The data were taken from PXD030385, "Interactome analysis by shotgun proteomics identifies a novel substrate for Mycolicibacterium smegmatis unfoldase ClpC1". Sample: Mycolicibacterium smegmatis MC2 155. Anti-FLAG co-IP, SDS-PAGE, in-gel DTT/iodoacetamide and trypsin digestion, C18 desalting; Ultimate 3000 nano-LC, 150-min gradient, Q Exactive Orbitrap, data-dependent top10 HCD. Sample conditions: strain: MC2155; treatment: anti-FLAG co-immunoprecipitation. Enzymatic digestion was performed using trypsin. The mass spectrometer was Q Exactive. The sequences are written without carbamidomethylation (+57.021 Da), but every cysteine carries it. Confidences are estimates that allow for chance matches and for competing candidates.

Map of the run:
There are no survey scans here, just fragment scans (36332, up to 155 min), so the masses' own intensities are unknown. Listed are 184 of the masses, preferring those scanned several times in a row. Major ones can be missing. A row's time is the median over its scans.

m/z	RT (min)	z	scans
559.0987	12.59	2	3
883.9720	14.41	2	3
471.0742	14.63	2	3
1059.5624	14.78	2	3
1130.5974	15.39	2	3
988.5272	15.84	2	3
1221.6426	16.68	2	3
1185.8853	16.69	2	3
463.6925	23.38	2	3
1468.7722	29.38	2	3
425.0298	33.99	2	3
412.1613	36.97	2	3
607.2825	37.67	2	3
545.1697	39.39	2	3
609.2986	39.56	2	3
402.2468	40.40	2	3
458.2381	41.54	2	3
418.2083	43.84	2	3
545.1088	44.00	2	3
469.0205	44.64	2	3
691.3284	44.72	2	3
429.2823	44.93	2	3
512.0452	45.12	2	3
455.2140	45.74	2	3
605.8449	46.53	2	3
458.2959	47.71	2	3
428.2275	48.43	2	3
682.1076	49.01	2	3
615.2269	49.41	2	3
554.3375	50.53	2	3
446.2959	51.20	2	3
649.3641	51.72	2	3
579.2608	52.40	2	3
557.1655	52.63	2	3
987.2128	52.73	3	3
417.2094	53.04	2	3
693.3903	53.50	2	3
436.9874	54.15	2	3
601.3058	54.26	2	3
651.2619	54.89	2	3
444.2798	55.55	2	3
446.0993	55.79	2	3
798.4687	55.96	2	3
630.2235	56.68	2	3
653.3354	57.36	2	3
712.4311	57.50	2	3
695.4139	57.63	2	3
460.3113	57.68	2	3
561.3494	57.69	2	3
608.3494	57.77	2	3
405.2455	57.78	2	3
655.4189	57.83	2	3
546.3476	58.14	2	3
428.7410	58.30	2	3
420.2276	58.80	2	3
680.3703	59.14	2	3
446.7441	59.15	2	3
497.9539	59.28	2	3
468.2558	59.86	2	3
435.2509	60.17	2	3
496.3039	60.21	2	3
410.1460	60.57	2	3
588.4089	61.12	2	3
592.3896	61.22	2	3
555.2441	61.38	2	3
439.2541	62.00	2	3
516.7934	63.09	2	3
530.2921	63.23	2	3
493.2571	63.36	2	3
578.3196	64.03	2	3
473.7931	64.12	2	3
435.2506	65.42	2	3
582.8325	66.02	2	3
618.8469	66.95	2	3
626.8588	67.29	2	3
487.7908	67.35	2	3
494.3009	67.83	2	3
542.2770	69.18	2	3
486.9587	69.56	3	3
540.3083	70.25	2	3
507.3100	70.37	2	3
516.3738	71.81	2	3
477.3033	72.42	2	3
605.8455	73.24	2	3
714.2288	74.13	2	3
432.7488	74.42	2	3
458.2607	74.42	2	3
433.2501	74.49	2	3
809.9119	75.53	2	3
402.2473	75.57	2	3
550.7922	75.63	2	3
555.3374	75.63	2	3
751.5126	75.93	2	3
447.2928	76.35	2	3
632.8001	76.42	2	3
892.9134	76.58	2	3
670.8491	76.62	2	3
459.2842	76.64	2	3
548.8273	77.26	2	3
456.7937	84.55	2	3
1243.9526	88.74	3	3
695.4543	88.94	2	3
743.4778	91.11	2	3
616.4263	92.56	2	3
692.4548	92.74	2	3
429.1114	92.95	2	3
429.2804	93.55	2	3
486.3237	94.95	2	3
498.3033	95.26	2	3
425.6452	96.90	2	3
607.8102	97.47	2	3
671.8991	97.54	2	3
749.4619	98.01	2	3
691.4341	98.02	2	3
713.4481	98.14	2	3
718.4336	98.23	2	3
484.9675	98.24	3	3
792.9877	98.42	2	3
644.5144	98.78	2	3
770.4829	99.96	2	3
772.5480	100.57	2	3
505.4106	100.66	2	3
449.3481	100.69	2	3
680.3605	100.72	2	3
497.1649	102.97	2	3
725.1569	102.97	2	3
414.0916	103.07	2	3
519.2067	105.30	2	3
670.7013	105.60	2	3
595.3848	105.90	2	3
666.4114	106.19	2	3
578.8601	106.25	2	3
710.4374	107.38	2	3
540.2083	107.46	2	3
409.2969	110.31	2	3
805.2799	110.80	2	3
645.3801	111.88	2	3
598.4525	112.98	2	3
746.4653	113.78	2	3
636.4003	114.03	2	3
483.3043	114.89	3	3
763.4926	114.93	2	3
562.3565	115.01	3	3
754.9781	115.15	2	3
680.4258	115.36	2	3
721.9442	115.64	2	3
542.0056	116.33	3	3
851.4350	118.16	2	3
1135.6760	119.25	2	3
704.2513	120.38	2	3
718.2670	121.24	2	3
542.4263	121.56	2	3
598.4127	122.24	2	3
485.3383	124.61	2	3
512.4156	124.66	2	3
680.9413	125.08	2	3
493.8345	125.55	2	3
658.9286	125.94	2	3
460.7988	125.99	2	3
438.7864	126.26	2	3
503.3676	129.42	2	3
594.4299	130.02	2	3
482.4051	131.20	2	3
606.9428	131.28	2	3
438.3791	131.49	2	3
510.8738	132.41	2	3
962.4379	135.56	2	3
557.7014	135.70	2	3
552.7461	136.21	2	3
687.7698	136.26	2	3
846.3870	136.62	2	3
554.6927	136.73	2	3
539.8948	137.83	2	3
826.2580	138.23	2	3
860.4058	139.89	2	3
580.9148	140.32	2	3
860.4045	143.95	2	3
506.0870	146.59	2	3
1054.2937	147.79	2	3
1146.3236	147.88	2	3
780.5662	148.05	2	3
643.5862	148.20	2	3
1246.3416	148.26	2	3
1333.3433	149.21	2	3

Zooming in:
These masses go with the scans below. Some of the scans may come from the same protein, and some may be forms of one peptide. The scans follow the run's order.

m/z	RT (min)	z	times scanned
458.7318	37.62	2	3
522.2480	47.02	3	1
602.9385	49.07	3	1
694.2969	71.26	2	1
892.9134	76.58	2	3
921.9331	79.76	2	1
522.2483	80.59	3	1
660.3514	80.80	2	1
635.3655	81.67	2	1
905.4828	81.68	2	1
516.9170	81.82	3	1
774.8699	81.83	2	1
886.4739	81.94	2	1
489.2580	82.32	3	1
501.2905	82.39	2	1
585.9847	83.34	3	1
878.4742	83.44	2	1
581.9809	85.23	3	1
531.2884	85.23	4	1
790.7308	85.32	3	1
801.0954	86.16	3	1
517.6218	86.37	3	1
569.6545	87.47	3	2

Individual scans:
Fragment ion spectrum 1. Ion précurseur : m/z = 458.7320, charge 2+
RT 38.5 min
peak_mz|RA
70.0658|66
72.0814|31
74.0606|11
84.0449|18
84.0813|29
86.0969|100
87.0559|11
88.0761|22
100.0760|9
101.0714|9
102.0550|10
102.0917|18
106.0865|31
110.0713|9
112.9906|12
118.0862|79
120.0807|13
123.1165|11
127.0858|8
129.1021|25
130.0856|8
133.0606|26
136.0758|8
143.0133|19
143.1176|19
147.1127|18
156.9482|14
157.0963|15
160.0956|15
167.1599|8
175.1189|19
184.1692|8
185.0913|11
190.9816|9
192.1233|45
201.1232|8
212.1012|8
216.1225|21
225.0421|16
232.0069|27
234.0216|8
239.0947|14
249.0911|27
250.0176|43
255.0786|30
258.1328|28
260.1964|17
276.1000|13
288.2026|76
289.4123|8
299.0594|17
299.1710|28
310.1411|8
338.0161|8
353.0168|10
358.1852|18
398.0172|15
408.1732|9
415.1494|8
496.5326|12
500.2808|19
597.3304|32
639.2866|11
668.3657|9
Fragment annotation:
- y1 +R, 175.1189
- y2 +L, 288.2026
- y4 +PD, 500.2808
- y5 +P, 597.3304
- y5^2, 299.1710
- y6 +A, 668.3657
- b2 +M[Oxidation]T, 249.0911
- b2-64, 185.0913
- PPD internal, 310.1411
- P immonium, 70.0658
- T immonium, 74.0606
- L/I immonium, 86.0969
Leading candidate: M[Oxidation]TAPPDLR, probability 99%
From: ATP-dependent Clp protease ATP-binding subunit ClpC1 (clpC1, A0R574)

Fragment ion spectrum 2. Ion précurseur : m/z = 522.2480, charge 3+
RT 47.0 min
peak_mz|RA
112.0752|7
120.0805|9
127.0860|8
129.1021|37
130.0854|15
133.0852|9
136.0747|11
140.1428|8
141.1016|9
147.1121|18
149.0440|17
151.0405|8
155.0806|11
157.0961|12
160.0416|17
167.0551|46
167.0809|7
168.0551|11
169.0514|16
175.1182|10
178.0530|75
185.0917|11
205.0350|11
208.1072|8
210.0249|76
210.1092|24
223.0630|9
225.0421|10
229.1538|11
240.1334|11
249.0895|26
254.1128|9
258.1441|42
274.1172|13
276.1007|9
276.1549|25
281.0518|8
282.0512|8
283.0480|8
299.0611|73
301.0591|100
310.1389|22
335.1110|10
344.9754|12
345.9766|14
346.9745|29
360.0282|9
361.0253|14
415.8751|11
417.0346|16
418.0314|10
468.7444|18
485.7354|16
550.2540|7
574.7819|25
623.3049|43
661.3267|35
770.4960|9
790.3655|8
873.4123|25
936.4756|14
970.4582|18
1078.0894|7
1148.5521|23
Against scan 1, this peptide measures about 648.27 Da heavier. Shared peaks include scan 1's b2. Moved by the same mass, divided by the ion's charge: scan 1's y2 to 936.4756 (y7 here), y4 to 1148.5521 (y9 here), y5^2 to 623.3049 (y10^2 here).
Fragment annotation:
- y1 +K, 147.1121
- y2 +E, 276.1549
- y7, 936.4756
- y7^2, 468.7444
- y9 +PD, 1148.5521
- y9^2, 574.7819
- y10^2 +P, 623.3049
- y10^3, 415.8751
- b2 +M[Oxidation]T, 249.0895
- y1-18, 129.1021
- y1-17, 130.0854
- y2-18, 258.1441
- b2-64, 185.0917
- PPD internal, 310.1389
- F immonium, 120.0805
Leading candidate: M[Oxidation]TAPPDLREFDEK, probability 99%
From: ATP-dependent Clp protease ATP-binding subunit ClpC1 (clpC1, A0R574)

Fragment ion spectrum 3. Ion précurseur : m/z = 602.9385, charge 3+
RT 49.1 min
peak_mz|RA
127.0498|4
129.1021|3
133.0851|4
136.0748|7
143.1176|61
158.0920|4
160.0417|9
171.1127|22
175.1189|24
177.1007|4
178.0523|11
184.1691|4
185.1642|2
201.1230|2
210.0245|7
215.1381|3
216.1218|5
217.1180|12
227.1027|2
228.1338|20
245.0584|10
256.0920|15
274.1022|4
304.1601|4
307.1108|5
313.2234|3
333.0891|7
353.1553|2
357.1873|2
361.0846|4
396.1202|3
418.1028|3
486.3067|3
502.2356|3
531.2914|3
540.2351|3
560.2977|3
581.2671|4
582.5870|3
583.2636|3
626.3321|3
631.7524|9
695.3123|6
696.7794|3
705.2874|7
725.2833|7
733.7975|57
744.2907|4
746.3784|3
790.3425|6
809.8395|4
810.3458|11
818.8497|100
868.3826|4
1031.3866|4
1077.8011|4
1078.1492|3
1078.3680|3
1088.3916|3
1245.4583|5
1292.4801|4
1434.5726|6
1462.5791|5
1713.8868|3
Fragment annotation:
- y1 +R, 175.1189
- y2 +E, 304.1601
- y4 +NY, 581.2671
- y5 +N, 695.3123
- y11^2, 631.7524
- y12^2 +F, 705.2874
- y13^2 +G, 733.7975
- y14^2 +L, 790.3425
- y15^2 +G, 818.8497
- y16^2 +V, 868.3826
- b2 +AV, 171.1127
- b3 +G, 228.1338
- y1-17, 158.0920
- y12-17^2, 696.7794
- y13-17^2, 725.2833
- y15-18^2, 809.8395
- a2, 143.1176
- Y immonium, 136.0748
Leading candidate: AVGLGFSQGGSENNYER + a sodium ion in place of a proton (+21.982 Da) (site open), probability 90%
From: ATP-dependent Clp protease ATP-binding subunit ClpC1 (clpC1, A0R574)

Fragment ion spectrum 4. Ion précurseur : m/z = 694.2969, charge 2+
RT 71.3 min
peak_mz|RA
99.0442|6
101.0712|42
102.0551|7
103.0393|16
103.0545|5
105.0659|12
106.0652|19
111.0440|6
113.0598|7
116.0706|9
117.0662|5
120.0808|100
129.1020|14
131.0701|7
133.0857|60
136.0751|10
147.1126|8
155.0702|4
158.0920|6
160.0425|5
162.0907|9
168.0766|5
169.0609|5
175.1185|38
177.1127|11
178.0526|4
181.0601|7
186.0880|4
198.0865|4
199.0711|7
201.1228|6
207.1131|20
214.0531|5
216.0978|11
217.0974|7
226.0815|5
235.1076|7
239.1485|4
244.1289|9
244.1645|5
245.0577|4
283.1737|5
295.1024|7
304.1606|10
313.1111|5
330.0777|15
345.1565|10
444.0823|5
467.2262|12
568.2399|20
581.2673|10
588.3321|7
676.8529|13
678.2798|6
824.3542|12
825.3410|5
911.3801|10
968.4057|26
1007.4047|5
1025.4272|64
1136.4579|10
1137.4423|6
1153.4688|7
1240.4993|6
Compared with scan 3, the neutral mass is about 419.21 Da lighter. The peaks in common include scan 3's y1, y2 and y4.
Fragment annotation:
- y1 +R, 175.1185
- y2 +E, 304.1606
- y3 +Y, 467.2262
- y4 +N, 581.2673
- y6 +EN, 824.3542
- y7 +S, 911.3801
- y8 +G, 968.4057
- y9 +G, 1025.4272
- b2 +FS, 235.1076
- y1-17, 158.0920
- y5-17, 678.2798
- y9-18, 1007.4047
- y10-17, 1136.4579
- y10-18^2, 568.2399
- b2-18, 217.0974
- b3-18, 345.1565
- a2, 207.1131
- QG internal, 186.0880
- SQ-18 internal, 198.0865
- SQ internal, 216.0978
- Q immonium, 101.0712
- E immonium, 102.0551
- F immonium, 120.0808
- Y immonium, 136.0751
Leading candidate: FSQGGSENNYER, probability 99%
From: ATP-dependent Clp protease ATP-binding subunit ClpC1 (clpC1, A0R574)

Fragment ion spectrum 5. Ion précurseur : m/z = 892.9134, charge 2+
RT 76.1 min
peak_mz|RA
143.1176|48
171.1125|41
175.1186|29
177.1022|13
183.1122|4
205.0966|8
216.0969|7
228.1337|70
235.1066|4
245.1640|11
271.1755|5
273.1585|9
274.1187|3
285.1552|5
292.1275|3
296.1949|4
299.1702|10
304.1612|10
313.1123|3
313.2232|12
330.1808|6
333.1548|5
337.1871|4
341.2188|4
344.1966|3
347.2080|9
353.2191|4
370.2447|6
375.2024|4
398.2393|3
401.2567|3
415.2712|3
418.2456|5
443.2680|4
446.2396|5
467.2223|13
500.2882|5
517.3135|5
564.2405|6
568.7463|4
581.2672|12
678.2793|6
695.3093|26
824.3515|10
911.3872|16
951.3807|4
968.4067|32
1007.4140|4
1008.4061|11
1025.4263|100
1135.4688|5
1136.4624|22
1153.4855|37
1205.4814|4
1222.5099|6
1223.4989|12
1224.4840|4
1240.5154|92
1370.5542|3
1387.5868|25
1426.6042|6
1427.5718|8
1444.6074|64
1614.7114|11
Relative to scan 3, the neutral mass is about 21.98 Da lighter. Shared peaks include scan 3's b2, b3, y1, y2, y4 and y5.
Fragment annotation:
- y1 +R, 175.1186
- y2 +E, 304.1612
- y3 +Y, 467.2223
- y4 +N, 581.2672
- y5 +N, 695.3093
- y6 +E, 824.3515
- y7 +S, 911.3872
- y8 +G, 968.4067
- y9 +G, 1025.4263
- y10 +Q, 1153.4855
- y11 +S, 1240.5154
- y12 +F, 1387.5868
- y13 +G, 1444.6074
- y15 +GL, 1614.7114
- b2 +AV, 171.1125
- b3 +G, 228.1337
- b4 +L, 341.2188
- b5 +G, 398.2393
- y4-17, 564.2405
- y5-17, 678.2793
- y8-17, 951.3807
- y9-18, 1007.4140
- y9-17, 1008.4061
- y10-18, 1135.4688
- y10-17, 1136.4624
- y11-18, 1222.5099
- y11-17, 1223.4989
- y12-17, 1370.5542
- y13-18, 1426.6042
- y13-17, 1427.5718
- a2, 143.1176
- a4, 313.2232
- a5, 370.2447
- GF-28 internal, 177.1022
- GF internal, 205.0966
- SQ internal, 216.0969
- FS internal, 235.1066
- GFS-18 internal, 274.1187
- GFS internal, 292.1275
- GLGF internal, 375.2024
Leading candidate: AVGLGFSQGGSENNYER, probability 99%
From: ATP-dependent Clp protease ATP-binding subunit ClpC1 (clpC1, A0R574)

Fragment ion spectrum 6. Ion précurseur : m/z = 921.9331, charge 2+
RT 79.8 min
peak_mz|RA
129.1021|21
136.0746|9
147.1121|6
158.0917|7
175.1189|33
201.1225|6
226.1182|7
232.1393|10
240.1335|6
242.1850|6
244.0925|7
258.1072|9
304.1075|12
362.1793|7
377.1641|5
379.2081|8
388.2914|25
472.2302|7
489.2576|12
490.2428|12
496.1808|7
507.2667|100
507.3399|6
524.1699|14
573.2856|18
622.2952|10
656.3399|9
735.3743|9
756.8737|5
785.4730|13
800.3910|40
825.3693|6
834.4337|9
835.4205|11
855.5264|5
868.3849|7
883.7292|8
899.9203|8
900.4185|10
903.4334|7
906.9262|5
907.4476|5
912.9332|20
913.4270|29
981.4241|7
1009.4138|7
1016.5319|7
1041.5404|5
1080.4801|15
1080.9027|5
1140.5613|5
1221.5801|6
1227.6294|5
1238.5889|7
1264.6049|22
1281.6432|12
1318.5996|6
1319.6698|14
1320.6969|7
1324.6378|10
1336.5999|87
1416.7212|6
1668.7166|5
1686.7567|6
Fragment annotation: -
Leading candidate: no reliable match

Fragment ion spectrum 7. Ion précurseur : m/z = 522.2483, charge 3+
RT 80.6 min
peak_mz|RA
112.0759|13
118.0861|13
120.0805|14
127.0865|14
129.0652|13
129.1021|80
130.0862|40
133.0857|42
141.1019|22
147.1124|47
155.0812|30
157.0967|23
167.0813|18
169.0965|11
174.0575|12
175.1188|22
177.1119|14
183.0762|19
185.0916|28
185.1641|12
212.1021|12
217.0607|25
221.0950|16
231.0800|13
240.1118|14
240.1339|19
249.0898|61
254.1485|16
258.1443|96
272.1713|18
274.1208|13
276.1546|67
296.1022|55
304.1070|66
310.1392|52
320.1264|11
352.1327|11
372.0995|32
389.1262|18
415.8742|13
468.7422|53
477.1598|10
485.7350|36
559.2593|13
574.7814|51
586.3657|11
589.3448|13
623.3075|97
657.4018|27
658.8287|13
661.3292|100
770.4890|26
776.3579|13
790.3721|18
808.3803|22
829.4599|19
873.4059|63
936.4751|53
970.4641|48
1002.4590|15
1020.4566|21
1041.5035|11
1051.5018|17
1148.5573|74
The same precursor as scan 2, but 34 min later. The peaks in common include that scan's y1, y2, y7, y7^2, y9, y9^2, y10^2 and y10^3.
Fragment annotation:
- y1 +K, 147.1124
- y2 +E, 276.1546
- y7, 936.4751
- y7^2, 468.7422
- y8 +D, 1051.5018
- y9 +P, 1148.5573
- y9^2, 574.7814
- y10^2 +P, 623.3075
- y10^3, 415.8742
- y11^2 +A, 658.8287
- b2 +M[Oxidation]T, 249.0898
- b3 +A, 320.1264
- y1-18, 129.1021
- y1-17, 130.0862
- y2-18, 258.1443
- b2-64, 185.0916
- b2-18, 231.0800
- a2, 221.0950
- PPD internal, 310.1392
- F immonium, 120.0805
Leading candidate: M[Oxidation]TAPPDLREFDEK, probability 99%
From: ATP-dependent Clp protease ATP-binding subunit ClpC1 (clpC1, A0R574)

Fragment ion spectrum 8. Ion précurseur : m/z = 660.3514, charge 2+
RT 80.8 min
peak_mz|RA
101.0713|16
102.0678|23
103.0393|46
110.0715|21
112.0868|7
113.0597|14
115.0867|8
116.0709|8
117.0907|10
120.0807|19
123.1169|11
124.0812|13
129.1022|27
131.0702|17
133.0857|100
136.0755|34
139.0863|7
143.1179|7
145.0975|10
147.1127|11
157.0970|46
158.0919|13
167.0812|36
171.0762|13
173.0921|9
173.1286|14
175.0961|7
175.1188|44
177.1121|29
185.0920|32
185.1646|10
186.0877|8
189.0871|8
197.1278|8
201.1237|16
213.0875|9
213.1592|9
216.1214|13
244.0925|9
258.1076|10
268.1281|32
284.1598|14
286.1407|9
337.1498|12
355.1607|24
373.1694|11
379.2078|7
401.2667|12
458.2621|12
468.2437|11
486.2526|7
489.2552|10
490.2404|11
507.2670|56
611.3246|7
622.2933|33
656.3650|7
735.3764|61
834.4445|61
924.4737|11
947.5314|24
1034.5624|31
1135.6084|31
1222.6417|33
Fragment annotation:
- y1 +R, 175.1188
- y3 +FG, 379.2078
- y4 +Q, 507.2670
- y5 +D, 622.2933
- y6 +L, 735.3764
- y7 +V, 834.4445
- y8 +L, 947.5314
- y9 +S, 1034.5624
- y10 +T, 1135.6084
- y11 +S, 1222.6417
- b2 +PS, 185.0920
- b3 +T, 286.1407
- b4 +S, 373.1694
- b5 +L, 486.2526
- y1-17, 158.0919
- y4-18, 489.2552
- y4-17, 490.2404
- b2-18, 167.0812
- b3-18, 268.1281
- b4-18, 355.1607
- b5-18, 468.2437
- b9-17, 924.4737
- a2, 157.0970
- a5, 458.2621
- ST-18 internal, 171.0762
- SL-28 internal, 173.1286
- LV-28 internal, 185.1646
- ST internal, 189.0871
- SL internal, 201.1237
- LV internal, 213.1592
- DQ internal, 244.0925
- Q immonium, 101.0713
- R-17 immonium, 112.0868
- F immonium, 120.0807
Leading candidate: PSTSLVLDQFGR, probability 99%
From: ATP-dependent Clp protease ATP-binding subunit ClpC1 (clpC1, A0R574)

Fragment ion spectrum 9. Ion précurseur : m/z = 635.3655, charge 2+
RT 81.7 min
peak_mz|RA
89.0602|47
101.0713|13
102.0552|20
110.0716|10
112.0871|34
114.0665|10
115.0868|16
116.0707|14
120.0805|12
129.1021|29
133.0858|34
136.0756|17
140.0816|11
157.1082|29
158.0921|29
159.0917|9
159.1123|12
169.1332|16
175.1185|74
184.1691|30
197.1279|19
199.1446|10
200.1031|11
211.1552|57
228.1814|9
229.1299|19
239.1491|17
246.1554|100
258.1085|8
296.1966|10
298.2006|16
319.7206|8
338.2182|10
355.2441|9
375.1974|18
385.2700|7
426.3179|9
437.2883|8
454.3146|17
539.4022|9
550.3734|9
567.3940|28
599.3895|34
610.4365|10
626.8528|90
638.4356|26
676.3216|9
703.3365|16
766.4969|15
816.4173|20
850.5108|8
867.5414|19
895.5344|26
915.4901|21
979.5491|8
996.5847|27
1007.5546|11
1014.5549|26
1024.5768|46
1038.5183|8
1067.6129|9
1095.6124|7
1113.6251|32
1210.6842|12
Fragment annotation:
- y1 +R, 175.1185
- y2 +A, 246.1554
- y3 +E, 375.1974
- y6 +AQE, 703.3365
- y7 +L, 816.4173
- y8 +V, 915.4901
- y9 +V, 1014.5549
- y10 +V, 1113.6251
- b3 +RVV, 355.2441
- b4 +V, 454.3146
- b5 +L, 567.3940
- b6 +A, 638.4356
- b6^2, 319.7206
- b7 +Q, 766.4969
- b8 +E, 895.5344
- b9 +E, 1024.5768
- b10 +A, 1095.6124
- y1-18, 157.1082
- y1-17, 158.0921
- y2-17, 229.1299
- b2-17, 239.1491
- b3-17, 338.2182
- b4-17, 437.2883
- b5-17, 550.3734
- b9-17, 1007.5546
- a2, 228.1814
- a4, 426.3179
- a5, 539.4022
- a6, 610.4365
- a8, 867.5414
- a9, 996.5847
- a10, 1067.6129
- precursor-17^2, 626.8528
- VV internal, 199.1446
- AQ internal, 200.1031
- QE internal, 258.1085
- Q immonium, 101.0713
- E immonium, 102.0552
- R-17 immonium, 112.0871
Leading candidate: RVVVLAQEEAR, probability 99%
From: ATP-dependent Clp protease ATP-binding subunit ClpC1 (clpC1, A0R574)

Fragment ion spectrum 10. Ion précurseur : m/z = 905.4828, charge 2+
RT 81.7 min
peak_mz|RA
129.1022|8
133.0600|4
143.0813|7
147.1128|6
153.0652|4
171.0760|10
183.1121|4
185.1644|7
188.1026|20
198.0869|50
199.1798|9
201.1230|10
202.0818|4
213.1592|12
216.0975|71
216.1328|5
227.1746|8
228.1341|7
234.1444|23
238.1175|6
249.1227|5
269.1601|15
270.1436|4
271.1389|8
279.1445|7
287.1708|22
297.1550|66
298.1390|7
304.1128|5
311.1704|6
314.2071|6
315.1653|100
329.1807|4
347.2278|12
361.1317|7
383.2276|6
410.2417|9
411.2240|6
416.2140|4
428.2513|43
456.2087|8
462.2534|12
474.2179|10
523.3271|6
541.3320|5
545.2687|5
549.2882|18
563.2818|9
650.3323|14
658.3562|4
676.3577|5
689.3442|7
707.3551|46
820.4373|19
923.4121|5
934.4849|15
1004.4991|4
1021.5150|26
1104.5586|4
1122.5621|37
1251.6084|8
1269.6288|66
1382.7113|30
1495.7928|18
Fragment annotation:
- y1 +K, 147.1128
- y2 +S, 234.1444
- y3 +I, 347.2278
- y4 +D, 462.2534
- y5 +S, 549.2882
- y6 +T, 650.3323
- y7 +G, 707.3551
- y8 +L, 820.4373
- y9 +N, 934.4849
- y10 +S, 1021.5150
- y11 +T, 1122.5621
- y12 +F, 1269.6288
- y13 +I, 1382.7113
- y14 +L, 1495.7928
- b2 +NT, 216.0975
- b3 +V, 315.1653
- b4 +L, 428.2513
- b5 +I, 541.3320
- y1-18, 129.1022
- y2-18, 216.1328
- y7-18, 689.3442
- y11-18, 1104.5586
- y12-18, 1251.6084
- b2-18, 198.0869
- b3-18, 297.1550
- b3-17, 298.1390
- b4-18, 410.2417
- b4-17, 411.2240
- b5-18, 523.3271
- a2, 188.1026
- a3, 287.1708
- TV-18 internal, 183.1121
- VL-28 internal, 185.1644
- LI-28 internal, 199.1798
- TV internal, 201.1230
- SN internal, 202.0818
- VL internal, 213.1592
- LI internal, 227.1746
- NL internal, 228.1341
- FT internal, 249.1227
- TSD internal, 304.1128
- TVL internal, 314.2071
- GTSD internal, 361.1317
- TSNL internal, 416.2140
Leading candidate: NTVLIFTSNLGTSDISK, probability 99%
From: ATP-dependent Clp protease ATP-binding subunit ClpC1 (clpC1, A0R574)

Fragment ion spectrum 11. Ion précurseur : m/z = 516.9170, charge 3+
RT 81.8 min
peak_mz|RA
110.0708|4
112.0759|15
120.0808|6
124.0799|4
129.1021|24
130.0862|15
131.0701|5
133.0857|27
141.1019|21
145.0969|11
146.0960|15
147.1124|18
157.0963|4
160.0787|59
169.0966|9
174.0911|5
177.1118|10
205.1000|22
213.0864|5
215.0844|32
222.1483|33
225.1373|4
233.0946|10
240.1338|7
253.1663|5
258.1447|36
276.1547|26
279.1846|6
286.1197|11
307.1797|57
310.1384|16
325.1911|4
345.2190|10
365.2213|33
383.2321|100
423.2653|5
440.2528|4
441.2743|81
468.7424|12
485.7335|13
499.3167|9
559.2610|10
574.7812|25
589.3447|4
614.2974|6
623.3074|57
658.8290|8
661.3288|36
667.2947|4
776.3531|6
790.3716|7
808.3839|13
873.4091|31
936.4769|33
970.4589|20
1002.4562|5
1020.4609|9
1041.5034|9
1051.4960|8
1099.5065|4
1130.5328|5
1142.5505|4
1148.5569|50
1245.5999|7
Relative to scan 2, the neutral mass is about 15.99 Da lighter. The peaks in common include that scan's y1, y2, y7, y7^2, y9, y9^2 and y10^2. Moved by the same mass: scan 2's b2 to 233.0946.
Fragment annotation:
- y1 +K, 147.1124
- y2 +E, 276.1547
- y5 +EFD, 667.2947
- y7 +LR, 936.4769
- y7^2, 468.7424
- y8 +D, 1051.4960
- y9 +P, 1148.5569
- y9^2, 574.7812
- y10 +P, 1245.5999
- y10^2, 623.3074
- y11^2 +A, 658.8290
- b2 +MT, 233.0946
- y1-18, 129.1021
- y1-17, 130.0862
- y2-18, 258.1447
- y10-18^2, 614.2974
- b2-18, 215.0844
- b3-18, 286.1197
- a2, 205.1000
- PPD internal, 310.1384
- F immonium, 120.0808
Leading candidate: MTAPPDLREFDEK, probability 99%
From: ATP-dependent Clp protease ATP-binding subunit ClpC1 (clpC1, A0R574)

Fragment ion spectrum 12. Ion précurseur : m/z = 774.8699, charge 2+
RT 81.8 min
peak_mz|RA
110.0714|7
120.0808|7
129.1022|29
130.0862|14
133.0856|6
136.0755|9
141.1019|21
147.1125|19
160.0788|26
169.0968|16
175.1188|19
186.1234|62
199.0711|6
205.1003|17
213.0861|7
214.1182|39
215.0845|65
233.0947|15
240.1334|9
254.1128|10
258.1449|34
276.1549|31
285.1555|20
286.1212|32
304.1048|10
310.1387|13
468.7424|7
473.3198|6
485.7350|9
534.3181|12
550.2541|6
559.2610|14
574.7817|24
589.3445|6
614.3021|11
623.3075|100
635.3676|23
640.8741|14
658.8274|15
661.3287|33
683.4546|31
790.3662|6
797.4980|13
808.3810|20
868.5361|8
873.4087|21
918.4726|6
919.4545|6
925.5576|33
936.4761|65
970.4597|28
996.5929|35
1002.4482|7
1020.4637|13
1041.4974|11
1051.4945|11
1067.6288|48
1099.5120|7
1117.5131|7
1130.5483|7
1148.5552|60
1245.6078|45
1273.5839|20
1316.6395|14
The same neutral mass as scan 11, at another charge and at about the same time. Recurring here: scan 11's y7, y7^2, y8, y9, y9^2, y10, y10^2 and y11^2.
Fragment annotation:
- y1 +K, 147.1125
- y2 +E, 276.1549
- y7, 936.4761
- y7^2, 468.7424
- y8 +D, 1051.4945
- y9 +P, 1148.5552
- y9^2, 574.7817
- y10 +P, 1245.6078
- y10^2, 623.3075
- y11 +A, 1316.6395
- y11^2, 658.8274
- b2 +MT, 233.0947
- b11, 1273.5839
- y1-18, 129.1022
- y1-17, 130.0862
- y2-18, 258.1449
- y7-18, 918.4726
- y7-17, 919.4545
- y9-18, 1130.5483
- y10-18^2, 614.3021
- b2-18, 215.0845
- b3-18, 286.1212
- a2, 205.1003
- AP-28 internal, 141.1019
- AP internal, 169.0968
- PD internal, 213.0861
- PPD internal, 310.1387
- F immonium, 120.0808
Leading candidate: MTAPPDLREFDEK, probability 99%
From: ATP-dependent Clp protease ATP-binding subunit ClpC1 (clpC1, A0R574)

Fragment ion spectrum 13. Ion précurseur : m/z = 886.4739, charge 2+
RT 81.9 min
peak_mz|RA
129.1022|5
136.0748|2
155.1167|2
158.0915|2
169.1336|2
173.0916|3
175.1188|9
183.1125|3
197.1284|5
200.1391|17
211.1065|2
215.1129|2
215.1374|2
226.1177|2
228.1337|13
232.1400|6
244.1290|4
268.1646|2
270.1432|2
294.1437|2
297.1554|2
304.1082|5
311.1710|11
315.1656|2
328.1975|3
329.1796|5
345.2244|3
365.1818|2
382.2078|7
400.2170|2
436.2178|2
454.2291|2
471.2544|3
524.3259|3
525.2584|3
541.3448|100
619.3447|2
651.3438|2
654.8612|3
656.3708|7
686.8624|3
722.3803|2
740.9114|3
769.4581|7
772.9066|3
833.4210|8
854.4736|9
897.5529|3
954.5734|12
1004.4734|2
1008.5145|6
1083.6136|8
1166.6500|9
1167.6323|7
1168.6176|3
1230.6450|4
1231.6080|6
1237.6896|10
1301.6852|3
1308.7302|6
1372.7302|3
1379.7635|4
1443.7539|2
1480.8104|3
Fragment annotation:
- y1 +R, 175.1188
- y2 +G, 232.1400
- y3 +I, 345.2244
- y5 +PV, 541.3448
- y6 +D, 656.3708
- y7 +L, 769.4581
- y8 +K, 897.5529
- y9 +G, 954.5734
- y10 +E, 1083.6136
- y11 +M[Oxidation], 1230.6450
- y12 +A, 1301.6852
- y12^2, 651.3438
- y13 +A, 1372.7302
- y13^2, 686.8624
- y14 +A, 1443.7539
- y14^2, 722.3803
- y15^2 +T, 772.9066
- b2 +NL, 228.1337
- b3 +T, 329.1796
- b4 +A, 400.2170
- b5 +A, 471.2544
- b12, 1231.6080
- y1-17, 158.0915
- y2-17, 215.1129
- y3-17, 328.1975
- y5-17, 524.3259
- y11-64, 1166.6500
- y12-64, 1237.6896
- y12-64^2, 619.3447
- y13-64, 1308.7302
- y13-64^2, 654.8612
- y14-64, 1379.7635
- y15-64, 1480.8104
- y15-64^2, 740.9114
- b2-17, 211.1065
- b3-18, 311.1710
- b4-18, 382.2078
- b5-17, 454.2291
- b6-17, 525.2584
- a2, 200.1391
- precursor-64^2, 854.4736
- PV-28 internal, 169.1336
- TA internal, 173.0916
- PV internal, 197.1284
- LT internal, 215.1374
- TAA-18 internal, 226.1177
- TAA internal, 244.1290
- EGK-18 internal, 297.1554
- EGK internal, 315.1656
Leading candidate: NLTAAAM[Oxidation]EGKLDPVIGR, probability 99%
From: ATP-dependent Clp protease ATP-binding subunit ClpC1 (clpC1, A0R574)

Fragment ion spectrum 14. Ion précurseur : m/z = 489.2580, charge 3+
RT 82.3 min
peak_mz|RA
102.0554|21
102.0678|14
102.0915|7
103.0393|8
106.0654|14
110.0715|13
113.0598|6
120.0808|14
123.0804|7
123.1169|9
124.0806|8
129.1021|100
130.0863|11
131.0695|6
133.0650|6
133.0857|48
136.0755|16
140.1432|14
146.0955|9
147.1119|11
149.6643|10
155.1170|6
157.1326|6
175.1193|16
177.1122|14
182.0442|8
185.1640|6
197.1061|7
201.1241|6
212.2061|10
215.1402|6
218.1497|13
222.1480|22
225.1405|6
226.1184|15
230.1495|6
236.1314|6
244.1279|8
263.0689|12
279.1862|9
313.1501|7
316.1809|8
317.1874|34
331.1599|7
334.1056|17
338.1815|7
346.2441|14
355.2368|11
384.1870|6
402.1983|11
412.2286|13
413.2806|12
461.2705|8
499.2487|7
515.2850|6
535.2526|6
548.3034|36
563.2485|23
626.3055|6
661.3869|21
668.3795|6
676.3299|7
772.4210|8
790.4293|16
Fragment annotation:
- y1 +K, 147.1119
- y2 +A, 218.1497
- y3 +K, 346.2441
- y4 +D, 461.2705
- y5 +S, 548.3034
- y6 +L, 661.3869
- y7 +E, 790.4293
- b2 +TK, 230.1495
- b5 +DM[Oxidation]A, 563.2485
- b6 +L, 676.3299
- y1-18, 129.1021
- y1-17, 130.0863
- y2-17, 201.1241
- y7-18, 772.4210
- b5-64, 499.2487
- a5, 535.2526
- SDK-18 internal, 313.1501
- SDK internal, 331.1599
- DM[Oxidation]A internal, 334.1056
- SDKA internal, 402.1983
- E immonium, 102.0554
Leading candidate: TKDM[Oxidation]ALELSDKAK, probability 99%
From: ATP-dependent Clp protease ATP-binding subunit ClpC1 (clpC1, A0R574)

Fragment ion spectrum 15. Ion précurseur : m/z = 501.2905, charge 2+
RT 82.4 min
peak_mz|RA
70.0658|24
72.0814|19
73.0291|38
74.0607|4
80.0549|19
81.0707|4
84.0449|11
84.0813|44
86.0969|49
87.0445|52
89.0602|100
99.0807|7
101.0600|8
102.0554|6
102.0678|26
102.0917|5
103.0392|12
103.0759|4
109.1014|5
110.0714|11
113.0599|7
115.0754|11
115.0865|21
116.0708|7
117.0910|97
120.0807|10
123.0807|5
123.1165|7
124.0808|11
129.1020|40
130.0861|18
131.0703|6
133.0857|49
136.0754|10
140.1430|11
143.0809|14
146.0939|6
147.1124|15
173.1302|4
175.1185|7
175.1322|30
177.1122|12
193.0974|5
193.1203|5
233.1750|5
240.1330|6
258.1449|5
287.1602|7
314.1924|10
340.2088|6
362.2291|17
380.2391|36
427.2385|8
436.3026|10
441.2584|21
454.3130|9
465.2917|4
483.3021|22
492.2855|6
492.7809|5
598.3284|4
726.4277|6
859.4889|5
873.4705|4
Fragment annotation:
- y1 +K, 147.1124
- y7, 859.4889
- b2 +AA, 143.0809
- b5 +ALR, 483.3021
- b6 +D, 598.3284
- b7 +K, 726.4277
- y1-18, 129.1020
- y1-17, 130.0861
- y2-18, 258.1449
- b5-18, 465.2917
- a2, 115.0865
- precursor-18^2, 492.2855
- E-18 immonium, 84.0449
- K-17 immonium, 84.0813
- L/I immonium, 86.0969
- E immonium, 102.0554
Leading candidate: AAALRDKEK, probability 98%
From: ATP-dependent Clp protease ATP-binding subunit ClpC1 (clpC1, A0R574)

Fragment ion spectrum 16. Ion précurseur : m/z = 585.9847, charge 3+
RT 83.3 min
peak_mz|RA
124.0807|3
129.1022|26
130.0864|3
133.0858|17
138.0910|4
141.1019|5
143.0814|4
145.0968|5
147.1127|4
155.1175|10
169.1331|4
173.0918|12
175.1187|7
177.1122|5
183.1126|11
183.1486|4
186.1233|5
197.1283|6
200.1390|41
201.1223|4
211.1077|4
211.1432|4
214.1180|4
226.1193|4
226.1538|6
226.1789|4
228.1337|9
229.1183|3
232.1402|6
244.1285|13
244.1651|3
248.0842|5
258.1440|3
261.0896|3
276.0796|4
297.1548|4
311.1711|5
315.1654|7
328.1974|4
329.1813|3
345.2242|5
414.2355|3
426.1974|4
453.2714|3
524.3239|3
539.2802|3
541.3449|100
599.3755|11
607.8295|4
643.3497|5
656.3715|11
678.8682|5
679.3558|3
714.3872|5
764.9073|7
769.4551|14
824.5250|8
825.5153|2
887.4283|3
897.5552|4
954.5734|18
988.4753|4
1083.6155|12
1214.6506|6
Relative to scan 13, this peptide measures about 16.00 Da lighter. Shared peaks include scan 13's y2, y3, y5, y6, y7, y8, y9 and y10. Shifted by that mass, divided by the ion's charge: that scan's y11 to 1214.6506, y12^2 to 643.3497, y13^2 to 678.8682, y14^2 to 714.3872, y15^2 to 764.9073.
Fragment annotation:
- y1 +R, 175.1187
- y2 +G, 232.1402
- y3 +I, 345.2242
- y5 +PV, 541.3449
- y6 +D, 656.3715
- y7 +L, 769.4551
- y8 +K, 897.5552
- y9 +G, 954.5734
- y10 +E, 1083.6155
- y11 +M, 1214.6506
- y11^2, 607.8295
- y12^2 +A, 643.3497
- y13^2 +A, 678.8682
- y14^2 +A, 714.3872
- y15^2 +T, 764.9073
- b2 +NL, 228.1337
- b3 +T, 329.1813
- y3-17, 328.1974
- y5-17, 524.3239
- b2-17, 211.1077
- b3-18, 311.1711
- a2, 200.1390
- AA internal, 143.0814
- TA-28 internal, 145.0968
- PV-28 internal, 169.1331
- TA internal, 173.0918
- GK internal, 186.1233
- PV internal, 197.1283
- LD-28 internal, 201.1223
- AAA internal, 214.1180
- TAA-18 internal, 226.1193
- LD internal, 229.1183
- TAA internal, 244.1285
- ME internal, 261.0896
- EGK-18 internal, 297.1548
- EGK internal, 315.1654
- GKLD internal, 414.2355
Leading candidate: NLTAAAMEGKLDPVIGR, probability 99%
From: ATP-dependent Clp protease ATP-binding subunit ClpC1 (clpC1, A0R574)

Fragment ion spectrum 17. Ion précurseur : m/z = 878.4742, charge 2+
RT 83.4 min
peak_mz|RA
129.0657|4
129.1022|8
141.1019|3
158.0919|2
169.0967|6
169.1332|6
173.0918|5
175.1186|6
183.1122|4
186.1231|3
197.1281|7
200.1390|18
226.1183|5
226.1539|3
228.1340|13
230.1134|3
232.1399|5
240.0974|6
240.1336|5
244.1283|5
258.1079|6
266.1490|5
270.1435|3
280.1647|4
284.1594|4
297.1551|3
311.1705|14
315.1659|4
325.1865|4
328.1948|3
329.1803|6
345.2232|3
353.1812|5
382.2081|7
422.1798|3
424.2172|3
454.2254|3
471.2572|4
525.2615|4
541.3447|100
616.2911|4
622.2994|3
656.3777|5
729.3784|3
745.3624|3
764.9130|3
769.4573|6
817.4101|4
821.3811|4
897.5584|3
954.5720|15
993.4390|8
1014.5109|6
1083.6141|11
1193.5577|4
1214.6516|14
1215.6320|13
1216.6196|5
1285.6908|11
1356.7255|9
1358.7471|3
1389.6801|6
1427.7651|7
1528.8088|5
Same neutral mass as scan 16, in a different charge state and at about the same time. Shared peaks include scan 16's y5, y6, y7, y8, y9, y10, y11 and y15^2.
Fragment annotation:
- y1 +R, 175.1186
- y2 +G, 232.1399
- y3 +I, 345.2232
- y5 +PV, 541.3447
- y6 +D, 656.3777
- y7 +L, 769.4573
- y8 +K, 897.5584
- y9 +G, 954.5720
- y10 +E, 1083.6141
- y11 +M, 1214.6516
- y12 +A, 1285.6908
- y13 +A, 1356.7255
- y14 +A, 1427.7651
- y15 +T, 1528.8088
- y15^2, 764.9130
- b2 +NL, 228.1340
- b3 +T, 329.1803
- b5 +AA, 471.2572
- y1-17, 158.0919
- y3-17, 328.1948
- b3-18, 311.1705
- b4-18, 382.2081
- b5-17, 454.2254
- b6-17, 525.2615
- a2, 200.1390
- PV-28 internal, 169.1332
- TA internal, 173.0918
- GK internal, 186.1231
- PV internal, 197.1281
- TAA-18 internal, 226.1183
- TAA internal, 244.1283
- EGK-18 internal, 297.1551
- EGK internal, 315.1659
Leading candidate: NLTAAAMEGKLDPVIGR, probability 99%
From: ATP-dependent Clp protease ATP-binding subunit ClpC1 (clpC1, A0R574)

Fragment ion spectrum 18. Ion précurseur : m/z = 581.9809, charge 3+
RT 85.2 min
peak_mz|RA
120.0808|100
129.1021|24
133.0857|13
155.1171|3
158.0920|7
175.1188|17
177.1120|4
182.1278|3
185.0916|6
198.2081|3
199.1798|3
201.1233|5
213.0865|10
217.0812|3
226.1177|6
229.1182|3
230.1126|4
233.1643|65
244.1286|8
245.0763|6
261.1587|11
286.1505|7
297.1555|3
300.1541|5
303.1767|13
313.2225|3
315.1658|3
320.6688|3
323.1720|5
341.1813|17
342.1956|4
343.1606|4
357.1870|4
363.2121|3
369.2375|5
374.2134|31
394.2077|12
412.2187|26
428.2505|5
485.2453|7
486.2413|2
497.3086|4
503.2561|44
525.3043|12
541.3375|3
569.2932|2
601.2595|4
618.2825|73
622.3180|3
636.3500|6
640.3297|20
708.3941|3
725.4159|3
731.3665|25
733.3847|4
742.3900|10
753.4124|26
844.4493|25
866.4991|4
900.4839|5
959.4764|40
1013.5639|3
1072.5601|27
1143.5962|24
Fragment annotation:
- y1 +R, 175.1188
- y3 +GA, 303.1767
- y4 +A, 374.2134
- y5 +E, 503.2561
- y6 +D, 618.2825
- y7 +I, 731.3665
- y8 +L, 844.4493
- y9 +D, 959.4764
- y10 +I, 1072.5601
- y11 +A, 1143.5962
- y12^2 +K, 636.3500
- y14^2 +PD, 742.3900
- b2 +FL, 261.1587
- b8, 900.4839
- b9 +L, 1013.5639
- y1-17, 158.0920
- y3-17, 286.1505
- y4-17, 357.1870
- y5-18, 485.2453
- y6-17, 601.2595
- y14-18^2, 733.3847
- a2, 233.1643
- PD-28 internal, 185.0916
- ID-28 internal, 201.1233
- PD internal, 213.0865
- DE-28 internal, 217.0812
- ID internal, 229.1182
- DK internal, 244.1286
- DE internal, 245.0763
- AID internal, 300.1541
- KAI internal, 313.2225
- DKA internal, 315.1658
- PDK internal, 341.1813
- PDKA internal, 412.2187
- DKAI internal, 428.2505
- PDKAI internal, 525.3043
- PDKAID internal, 640.3297
- F immonium, 120.0808
Leading candidate: FLPDKAIDLIDEAGAR, probability 99%
From: ATP-dependent Clp protease ATP-binding subunit ClpC1 (clpC1, A0R574)

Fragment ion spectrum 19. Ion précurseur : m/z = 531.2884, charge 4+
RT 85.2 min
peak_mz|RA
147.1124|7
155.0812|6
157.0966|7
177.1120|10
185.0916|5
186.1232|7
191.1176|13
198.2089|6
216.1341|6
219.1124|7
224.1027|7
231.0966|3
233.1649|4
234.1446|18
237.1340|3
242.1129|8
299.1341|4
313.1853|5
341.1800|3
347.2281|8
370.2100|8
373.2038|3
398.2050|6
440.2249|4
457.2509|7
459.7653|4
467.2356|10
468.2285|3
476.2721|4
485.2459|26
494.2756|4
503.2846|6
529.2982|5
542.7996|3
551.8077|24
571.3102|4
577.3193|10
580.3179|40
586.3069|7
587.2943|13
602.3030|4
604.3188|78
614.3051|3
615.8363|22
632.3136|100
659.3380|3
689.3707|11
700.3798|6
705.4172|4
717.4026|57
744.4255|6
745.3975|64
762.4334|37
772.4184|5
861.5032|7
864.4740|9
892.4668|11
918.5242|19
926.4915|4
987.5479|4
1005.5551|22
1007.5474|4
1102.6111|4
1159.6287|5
Fragment annotation:
- y1 +K, 147.1124
- y2 +S, 234.1446
- y3 +L, 347.2281
- y4 +E, 476.2721
- y5 +T, 577.3193
- y6 +K, 705.4172
- y7 +G, 762.4334
- y8 +V, 861.5032
- y9 +G, 918.5242
- y9^2, 459.7653
- y10 +S, 1005.5551
- y10^2, 503.2846
- y11 +P, 1102.6111
- y11^2, 551.8077
- y12 +G, 1159.6287
- y12^2, 580.3179
- y13^2 +A, 615.8363
- y14^2 +F, 689.3707
- b5, 485.2459
- b6 +F, 632.3136
- b7 +I, 745.3975
- b7^2, 373.2038
- b8 +F, 892.4668
- b20^3, 659.3380
- y2-18, 216.1341
- y7-18, 744.4255
- y10-18, 987.5479
- y10-18^2, 494.2756
- y11-18^2, 542.7996
- y12-18^2, 571.3102
- b2-17, 237.1340
- b5-18, 467.2356
- b6-18, 614.3051
- a5, 457.2509
- a6, 604.3188
- a7, 717.4026
- a8, 864.4740
- GP internal, 155.0812
- GV internal, 157.0966
- PS internal, 185.0916
- GK internal, 186.1232
- FA-28 internal, 191.1176
- FA internal, 219.1124
- PSG-18 internal, 224.1027
- TE internal, 231.0966
- PSG internal, 242.1129
- GPSG internal, 299.1341
- PSGV internal, 341.1800
- PSGVG internal, 398.2050
Leading candidate: RPSGSFIFAGPSGVGKTELSK, probability 99%
From: ATP-dependent Clp protease ATP-binding subunit ClpC1 (clpC1, A0R574)

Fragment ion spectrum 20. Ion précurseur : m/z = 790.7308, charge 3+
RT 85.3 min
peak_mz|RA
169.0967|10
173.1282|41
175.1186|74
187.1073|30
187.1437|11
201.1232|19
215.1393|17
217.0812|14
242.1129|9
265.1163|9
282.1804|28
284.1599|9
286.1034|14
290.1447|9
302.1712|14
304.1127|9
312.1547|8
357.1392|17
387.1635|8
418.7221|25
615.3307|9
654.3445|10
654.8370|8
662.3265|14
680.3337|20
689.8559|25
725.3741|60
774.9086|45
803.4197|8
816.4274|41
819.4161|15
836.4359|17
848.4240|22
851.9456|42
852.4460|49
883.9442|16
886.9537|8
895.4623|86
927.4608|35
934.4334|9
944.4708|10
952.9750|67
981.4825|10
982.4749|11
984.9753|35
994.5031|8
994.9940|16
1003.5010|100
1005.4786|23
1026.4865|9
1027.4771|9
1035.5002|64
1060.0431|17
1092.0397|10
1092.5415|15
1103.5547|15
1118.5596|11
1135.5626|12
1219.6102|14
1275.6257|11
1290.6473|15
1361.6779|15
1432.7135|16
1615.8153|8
Fragment annotation:
- y1 +R, 175.1186
- y2 +D, 290.1447
- y5 +YIN, 680.3337
- y6 +R, 836.4359
- y6^2, 418.7221
- y12^2, 689.8559
- y13^2 +A, 725.3741
- y14^2 +V, 774.9086
- y15^2 +M[Oxidation], 848.4240
- y16^2 +A, 883.9442
- y17^2 +S, 927.4608
- y18^2 +D, 984.9753
- y19^2 +T, 1035.5002
- y20^2 +I, 1092.0397
- y21^2 +S, 1135.5626
- b2 +VS, 187.1073
- y3-17, 387.1635
- y5-18, 662.3265
- y6-17, 819.4161
- y7-17, 934.4334
- y8-17, 1005.4786
- y9-17, 1118.5596
- y10-17, 1219.6102
- y11-17, 1290.6473
- y12-17, 1361.6779
- y13-17, 1432.7135
- y15-64^2, 816.4274
- y16-64^2, 851.9456
- y17-64^2, 895.4623
- y18-64^2, 952.9750
- y19-64^2, 1003.5010
- y19-18^2, 1026.4865
- y20-64^2, 1060.0431
- y21-64^2, 1103.5547
- b2-18, 169.0967
- b3-18, 282.1804
- SI-28 internal, 173.1282
- IT-28 internal, 187.1437
- SI internal, 201.1232
- IT internal, 215.1393
- TD internal, 217.0812
- SIT-18 internal, 284.1599
- TDS-18 internal, 286.1034
- SIT internal, 302.1712
- TDS internal, 304.1127
- y16-64^2 iso1, 852.4460
- y20^2 iso1, 1092.5415
Leading candidate: VSITDSAM[Oxidation]VAAATLADRYINDR at M+1, probability 99%
From: ATP-dependent Clp protease ATP-binding subunit ClpC1 (clpC1, A0R574)

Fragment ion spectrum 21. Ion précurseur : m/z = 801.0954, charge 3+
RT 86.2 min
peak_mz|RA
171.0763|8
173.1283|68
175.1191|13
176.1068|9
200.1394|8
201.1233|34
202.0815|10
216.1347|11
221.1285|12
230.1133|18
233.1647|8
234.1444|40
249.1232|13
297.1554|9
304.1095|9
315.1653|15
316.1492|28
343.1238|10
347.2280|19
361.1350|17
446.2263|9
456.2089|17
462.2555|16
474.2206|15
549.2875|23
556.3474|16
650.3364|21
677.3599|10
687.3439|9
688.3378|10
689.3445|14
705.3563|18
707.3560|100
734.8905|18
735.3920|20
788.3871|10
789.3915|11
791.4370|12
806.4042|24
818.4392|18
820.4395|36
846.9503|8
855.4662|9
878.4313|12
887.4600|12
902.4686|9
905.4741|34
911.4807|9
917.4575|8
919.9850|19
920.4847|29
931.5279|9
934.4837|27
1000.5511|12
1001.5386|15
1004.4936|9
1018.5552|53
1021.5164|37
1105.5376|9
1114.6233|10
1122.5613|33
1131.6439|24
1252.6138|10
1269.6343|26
Fragment annotation:
- y2 +SK, 234.1444
- y3 +I, 347.2280
- y4 +D, 462.2555
- y5 +S, 549.2875
- y6 +T, 650.3364
- y7 +G, 707.3560
- y8 +L, 820.4395
- y9 +N, 934.4837
- y10 +S, 1021.5164
- y11 +T, 1122.5613
- y12 +F, 1269.6343
- b2 +TV, 201.1233
- b3 +D, 316.1492
- b6 +FKN, 705.3563
- b7 +T, 806.4042
- b8 +V, 905.4741
- b9 +L, 1018.5552
- b10 +I, 1131.6439
- y2-18, 216.1347
- y7-18, 689.3445
- y9-17, 917.4575
- y10-17, 1004.4936
- y11-17, 1105.5376
- y12-17, 1252.6138
- b6-18, 687.3439
- b7-18, 788.3871
- b8-18, 887.4600
- b9-18, 1000.5511
- b9-17, 1001.5386
- b10-17, 1114.6233
- a2, 173.1283
- a6, 677.3599
- SN internal, 202.0815
- FT-28 internal, 221.1285
- FT internal, 249.1232
- NTV-18 internal, 297.1554
- NTV internal, 315.1653
- GTSD internal, 361.1350
- b7-18 iso1, 789.3915
Leading candidate: TVDFKNTVLIFTSNLGTSDISK at M+1, probability 99%
From: ATP-dependent Clp protease ATP-binding subunit ClpC1 (clpC1, A0R574)

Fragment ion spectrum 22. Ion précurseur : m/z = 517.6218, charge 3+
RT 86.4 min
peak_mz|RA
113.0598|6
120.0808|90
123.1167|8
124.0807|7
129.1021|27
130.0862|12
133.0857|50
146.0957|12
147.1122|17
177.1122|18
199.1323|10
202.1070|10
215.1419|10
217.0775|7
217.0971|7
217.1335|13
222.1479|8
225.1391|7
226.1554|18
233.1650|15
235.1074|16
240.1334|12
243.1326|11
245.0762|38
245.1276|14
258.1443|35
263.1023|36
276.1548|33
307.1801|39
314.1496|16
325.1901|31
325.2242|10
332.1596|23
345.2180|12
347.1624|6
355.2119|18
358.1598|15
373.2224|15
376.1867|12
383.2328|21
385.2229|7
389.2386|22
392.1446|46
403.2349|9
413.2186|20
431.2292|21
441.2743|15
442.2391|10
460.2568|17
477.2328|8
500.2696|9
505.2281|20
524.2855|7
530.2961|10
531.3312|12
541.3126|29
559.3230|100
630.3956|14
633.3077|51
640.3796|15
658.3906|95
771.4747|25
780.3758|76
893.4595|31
Fragment annotation:
- y1 +K, 147.1122
- y2 +E, 276.1548
- y3 +I, 389.2386
- y5 +DE, 633.3077
- y6 +F, 780.3758
- y7 +L, 893.4595
- b2 +KP, 226.1554
- b3 +F, 373.2224
- b4 +S, 460.2568
- b5 +V, 559.3230
- b6 +V, 658.3906
- b7 +L, 771.4747
- y1-18, 129.1021
- y1-17, 130.0862
- y2-18, 258.1443
- y4-18, 500.2696
- b3-18, 355.2119
- b4-18, 442.2391
- b5-18, 541.3126
- b6-18, 640.3796
- a5, 531.3312
- a6, 630.3956
- FS-18 internal, 217.0971
- PF-28 internal, 217.1335
- FS internal, 235.1074
- EI internal, 243.1326
- DE internal, 245.0762
- PF internal, 245.1276
- FD internal, 263.1023
- PFS-18 internal, 314.1496
- PFS internal, 332.1596
- DEI internal, 358.1598
- LFD internal, 376.1867
- FDE internal, 392.1446
- PFSV internal, 431.2292
- LFDE internal, 505.2281
- PFSVV internal, 530.2961
- F immonium, 120.0808
Leading candidate: KPFSVVLFDEIEK, probability 99%
From: ATP-dependent Clp protease ATP-binding subunit ClpC1 (clpC1, A0R574)

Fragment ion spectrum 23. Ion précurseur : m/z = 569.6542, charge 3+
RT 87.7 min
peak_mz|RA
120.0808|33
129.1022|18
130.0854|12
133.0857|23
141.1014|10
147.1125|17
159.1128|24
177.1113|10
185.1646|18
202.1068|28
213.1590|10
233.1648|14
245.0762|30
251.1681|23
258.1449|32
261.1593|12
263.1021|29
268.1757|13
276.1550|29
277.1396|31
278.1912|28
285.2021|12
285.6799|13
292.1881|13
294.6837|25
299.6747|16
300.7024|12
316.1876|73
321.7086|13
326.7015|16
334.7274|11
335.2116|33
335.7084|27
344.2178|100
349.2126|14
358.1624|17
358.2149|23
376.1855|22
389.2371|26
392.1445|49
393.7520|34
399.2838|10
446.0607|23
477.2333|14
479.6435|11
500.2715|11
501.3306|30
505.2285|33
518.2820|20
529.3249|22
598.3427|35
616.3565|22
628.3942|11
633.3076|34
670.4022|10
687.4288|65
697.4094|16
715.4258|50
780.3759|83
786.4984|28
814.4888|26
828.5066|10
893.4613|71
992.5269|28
Against scan 22, this peptide measures about 156.10 Da heavier. Shared peaks include scan 22's y1, y2, y3, y5, y6 and y7. Shifted by that mass: scan 22's b3 to 529.3249 (b4 here), b4 to 616.3565 (b5 here), b5 to 715.4258 (b6 here), b6 to 814.4888 (b7 here).
Fragment annotation:
- y1 +K, 147.1125
- y2 +E, 276.1550
- y3 +I, 389.2371
- y4 +E, 518.2820
- y5 +D, 633.3076
- y6 +F, 780.3759
- y7 +L, 893.4613
- y8 +V, 992.5269
- b2 +RK, 285.2021
- b4 +PF, 529.3249
- b5 +S, 616.3565
- b6 +V, 715.4258
- b6^2, 358.2149
- b7 +V, 814.4888
- y1-18, 129.1022
- y1-17, 130.0854
- y2-18, 258.1449
- y4-18, 500.2715
- b2-17, 268.1757
- b5-18, 598.3427
- b5-18^2, 299.6747
- b6-18, 697.4094
- b6-18^2, 349.2126
- a4, 501.3306
- a6, 687.4288
- a7, 786.4984
- DEI internal, 358.1624
- LFD internal, 376.1855
- FDE internal, 392.1445
- LFDE internal, 505.2285
- F immonium, 120.0808
Leading candidate: RKPFSVVLFDEIEK, probability 99%
From: ATP-dependent Clp protease ATP-binding subunit ClpC1 (clpC1, A0R574)

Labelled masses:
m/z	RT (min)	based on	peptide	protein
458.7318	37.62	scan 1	M[Oxidation]TAPPDLR	clpC1
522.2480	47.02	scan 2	M[Oxidation]TAPPDLREFDEK	clpC1
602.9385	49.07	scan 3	AVGLGFSQGGSENNYER, carrying a sodium ion in place of a proton (+21.982 Da) at an undetermined site	clpC1
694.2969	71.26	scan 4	FSQGGSENNYER	clpC1
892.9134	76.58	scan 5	AVGLGFSQGGSENNYER	clpC1
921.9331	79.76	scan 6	unknown	-
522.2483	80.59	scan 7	M[Oxidation]TAPPDLREFDEK	clpC1
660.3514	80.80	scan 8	PSTSLVLDQFGR	clpC1
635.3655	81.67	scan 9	RVVVLAQEEAR	clpC1
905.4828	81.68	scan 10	NTVLIFTSNLGTSDISK	clpC1
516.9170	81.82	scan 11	MTAPPDLREFDEK	clpC1
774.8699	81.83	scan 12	MTAPPDLREFDEK	clpC1
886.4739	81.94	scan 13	NLTAAAM[Oxidation]EGKLDPVIGR	clpC1
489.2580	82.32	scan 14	TKDM[Oxidation]ALELSDKAK	clpC1
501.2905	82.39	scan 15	AAALRDKEK	clpC1
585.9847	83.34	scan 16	NLTAAAMEGKLDPVIGR	clpC1
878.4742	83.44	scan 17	NLTAAAMEGKLDPVIGR	clpC1
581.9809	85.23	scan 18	FLPDKAIDLIDEAGAR	clpC1
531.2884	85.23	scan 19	RPSGSFIFAGPSGVGKTELSK	clpC1
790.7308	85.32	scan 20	VSITDSAM[Oxidation]VAAATLADRYINDR at M+1	clpC1
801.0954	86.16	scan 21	TVDFKNTVLIFTSNLGTSDISK at M+1	clpC1
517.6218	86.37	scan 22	KPFSVVLFDEIEK	clpC1
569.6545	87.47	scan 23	RKPFSVVLFDEIEK	clpC1

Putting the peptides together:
- Scans 1, 2, 3, 4, 5, 7, 8, 9, 10, 11, 12, 13, 14, 15, 16, 17, 18, 19, 20, 21, 22 and 23: 16 peptides of ATP-dependent Clp protease ATP-binding subunit ClpC1 (clpC1, A0R574). These scans cover residues 11-21, 165-193, 372-409, 415-427, 447-455, 544-564, 616-629, 654-692 and 744-756 of its 848 residues.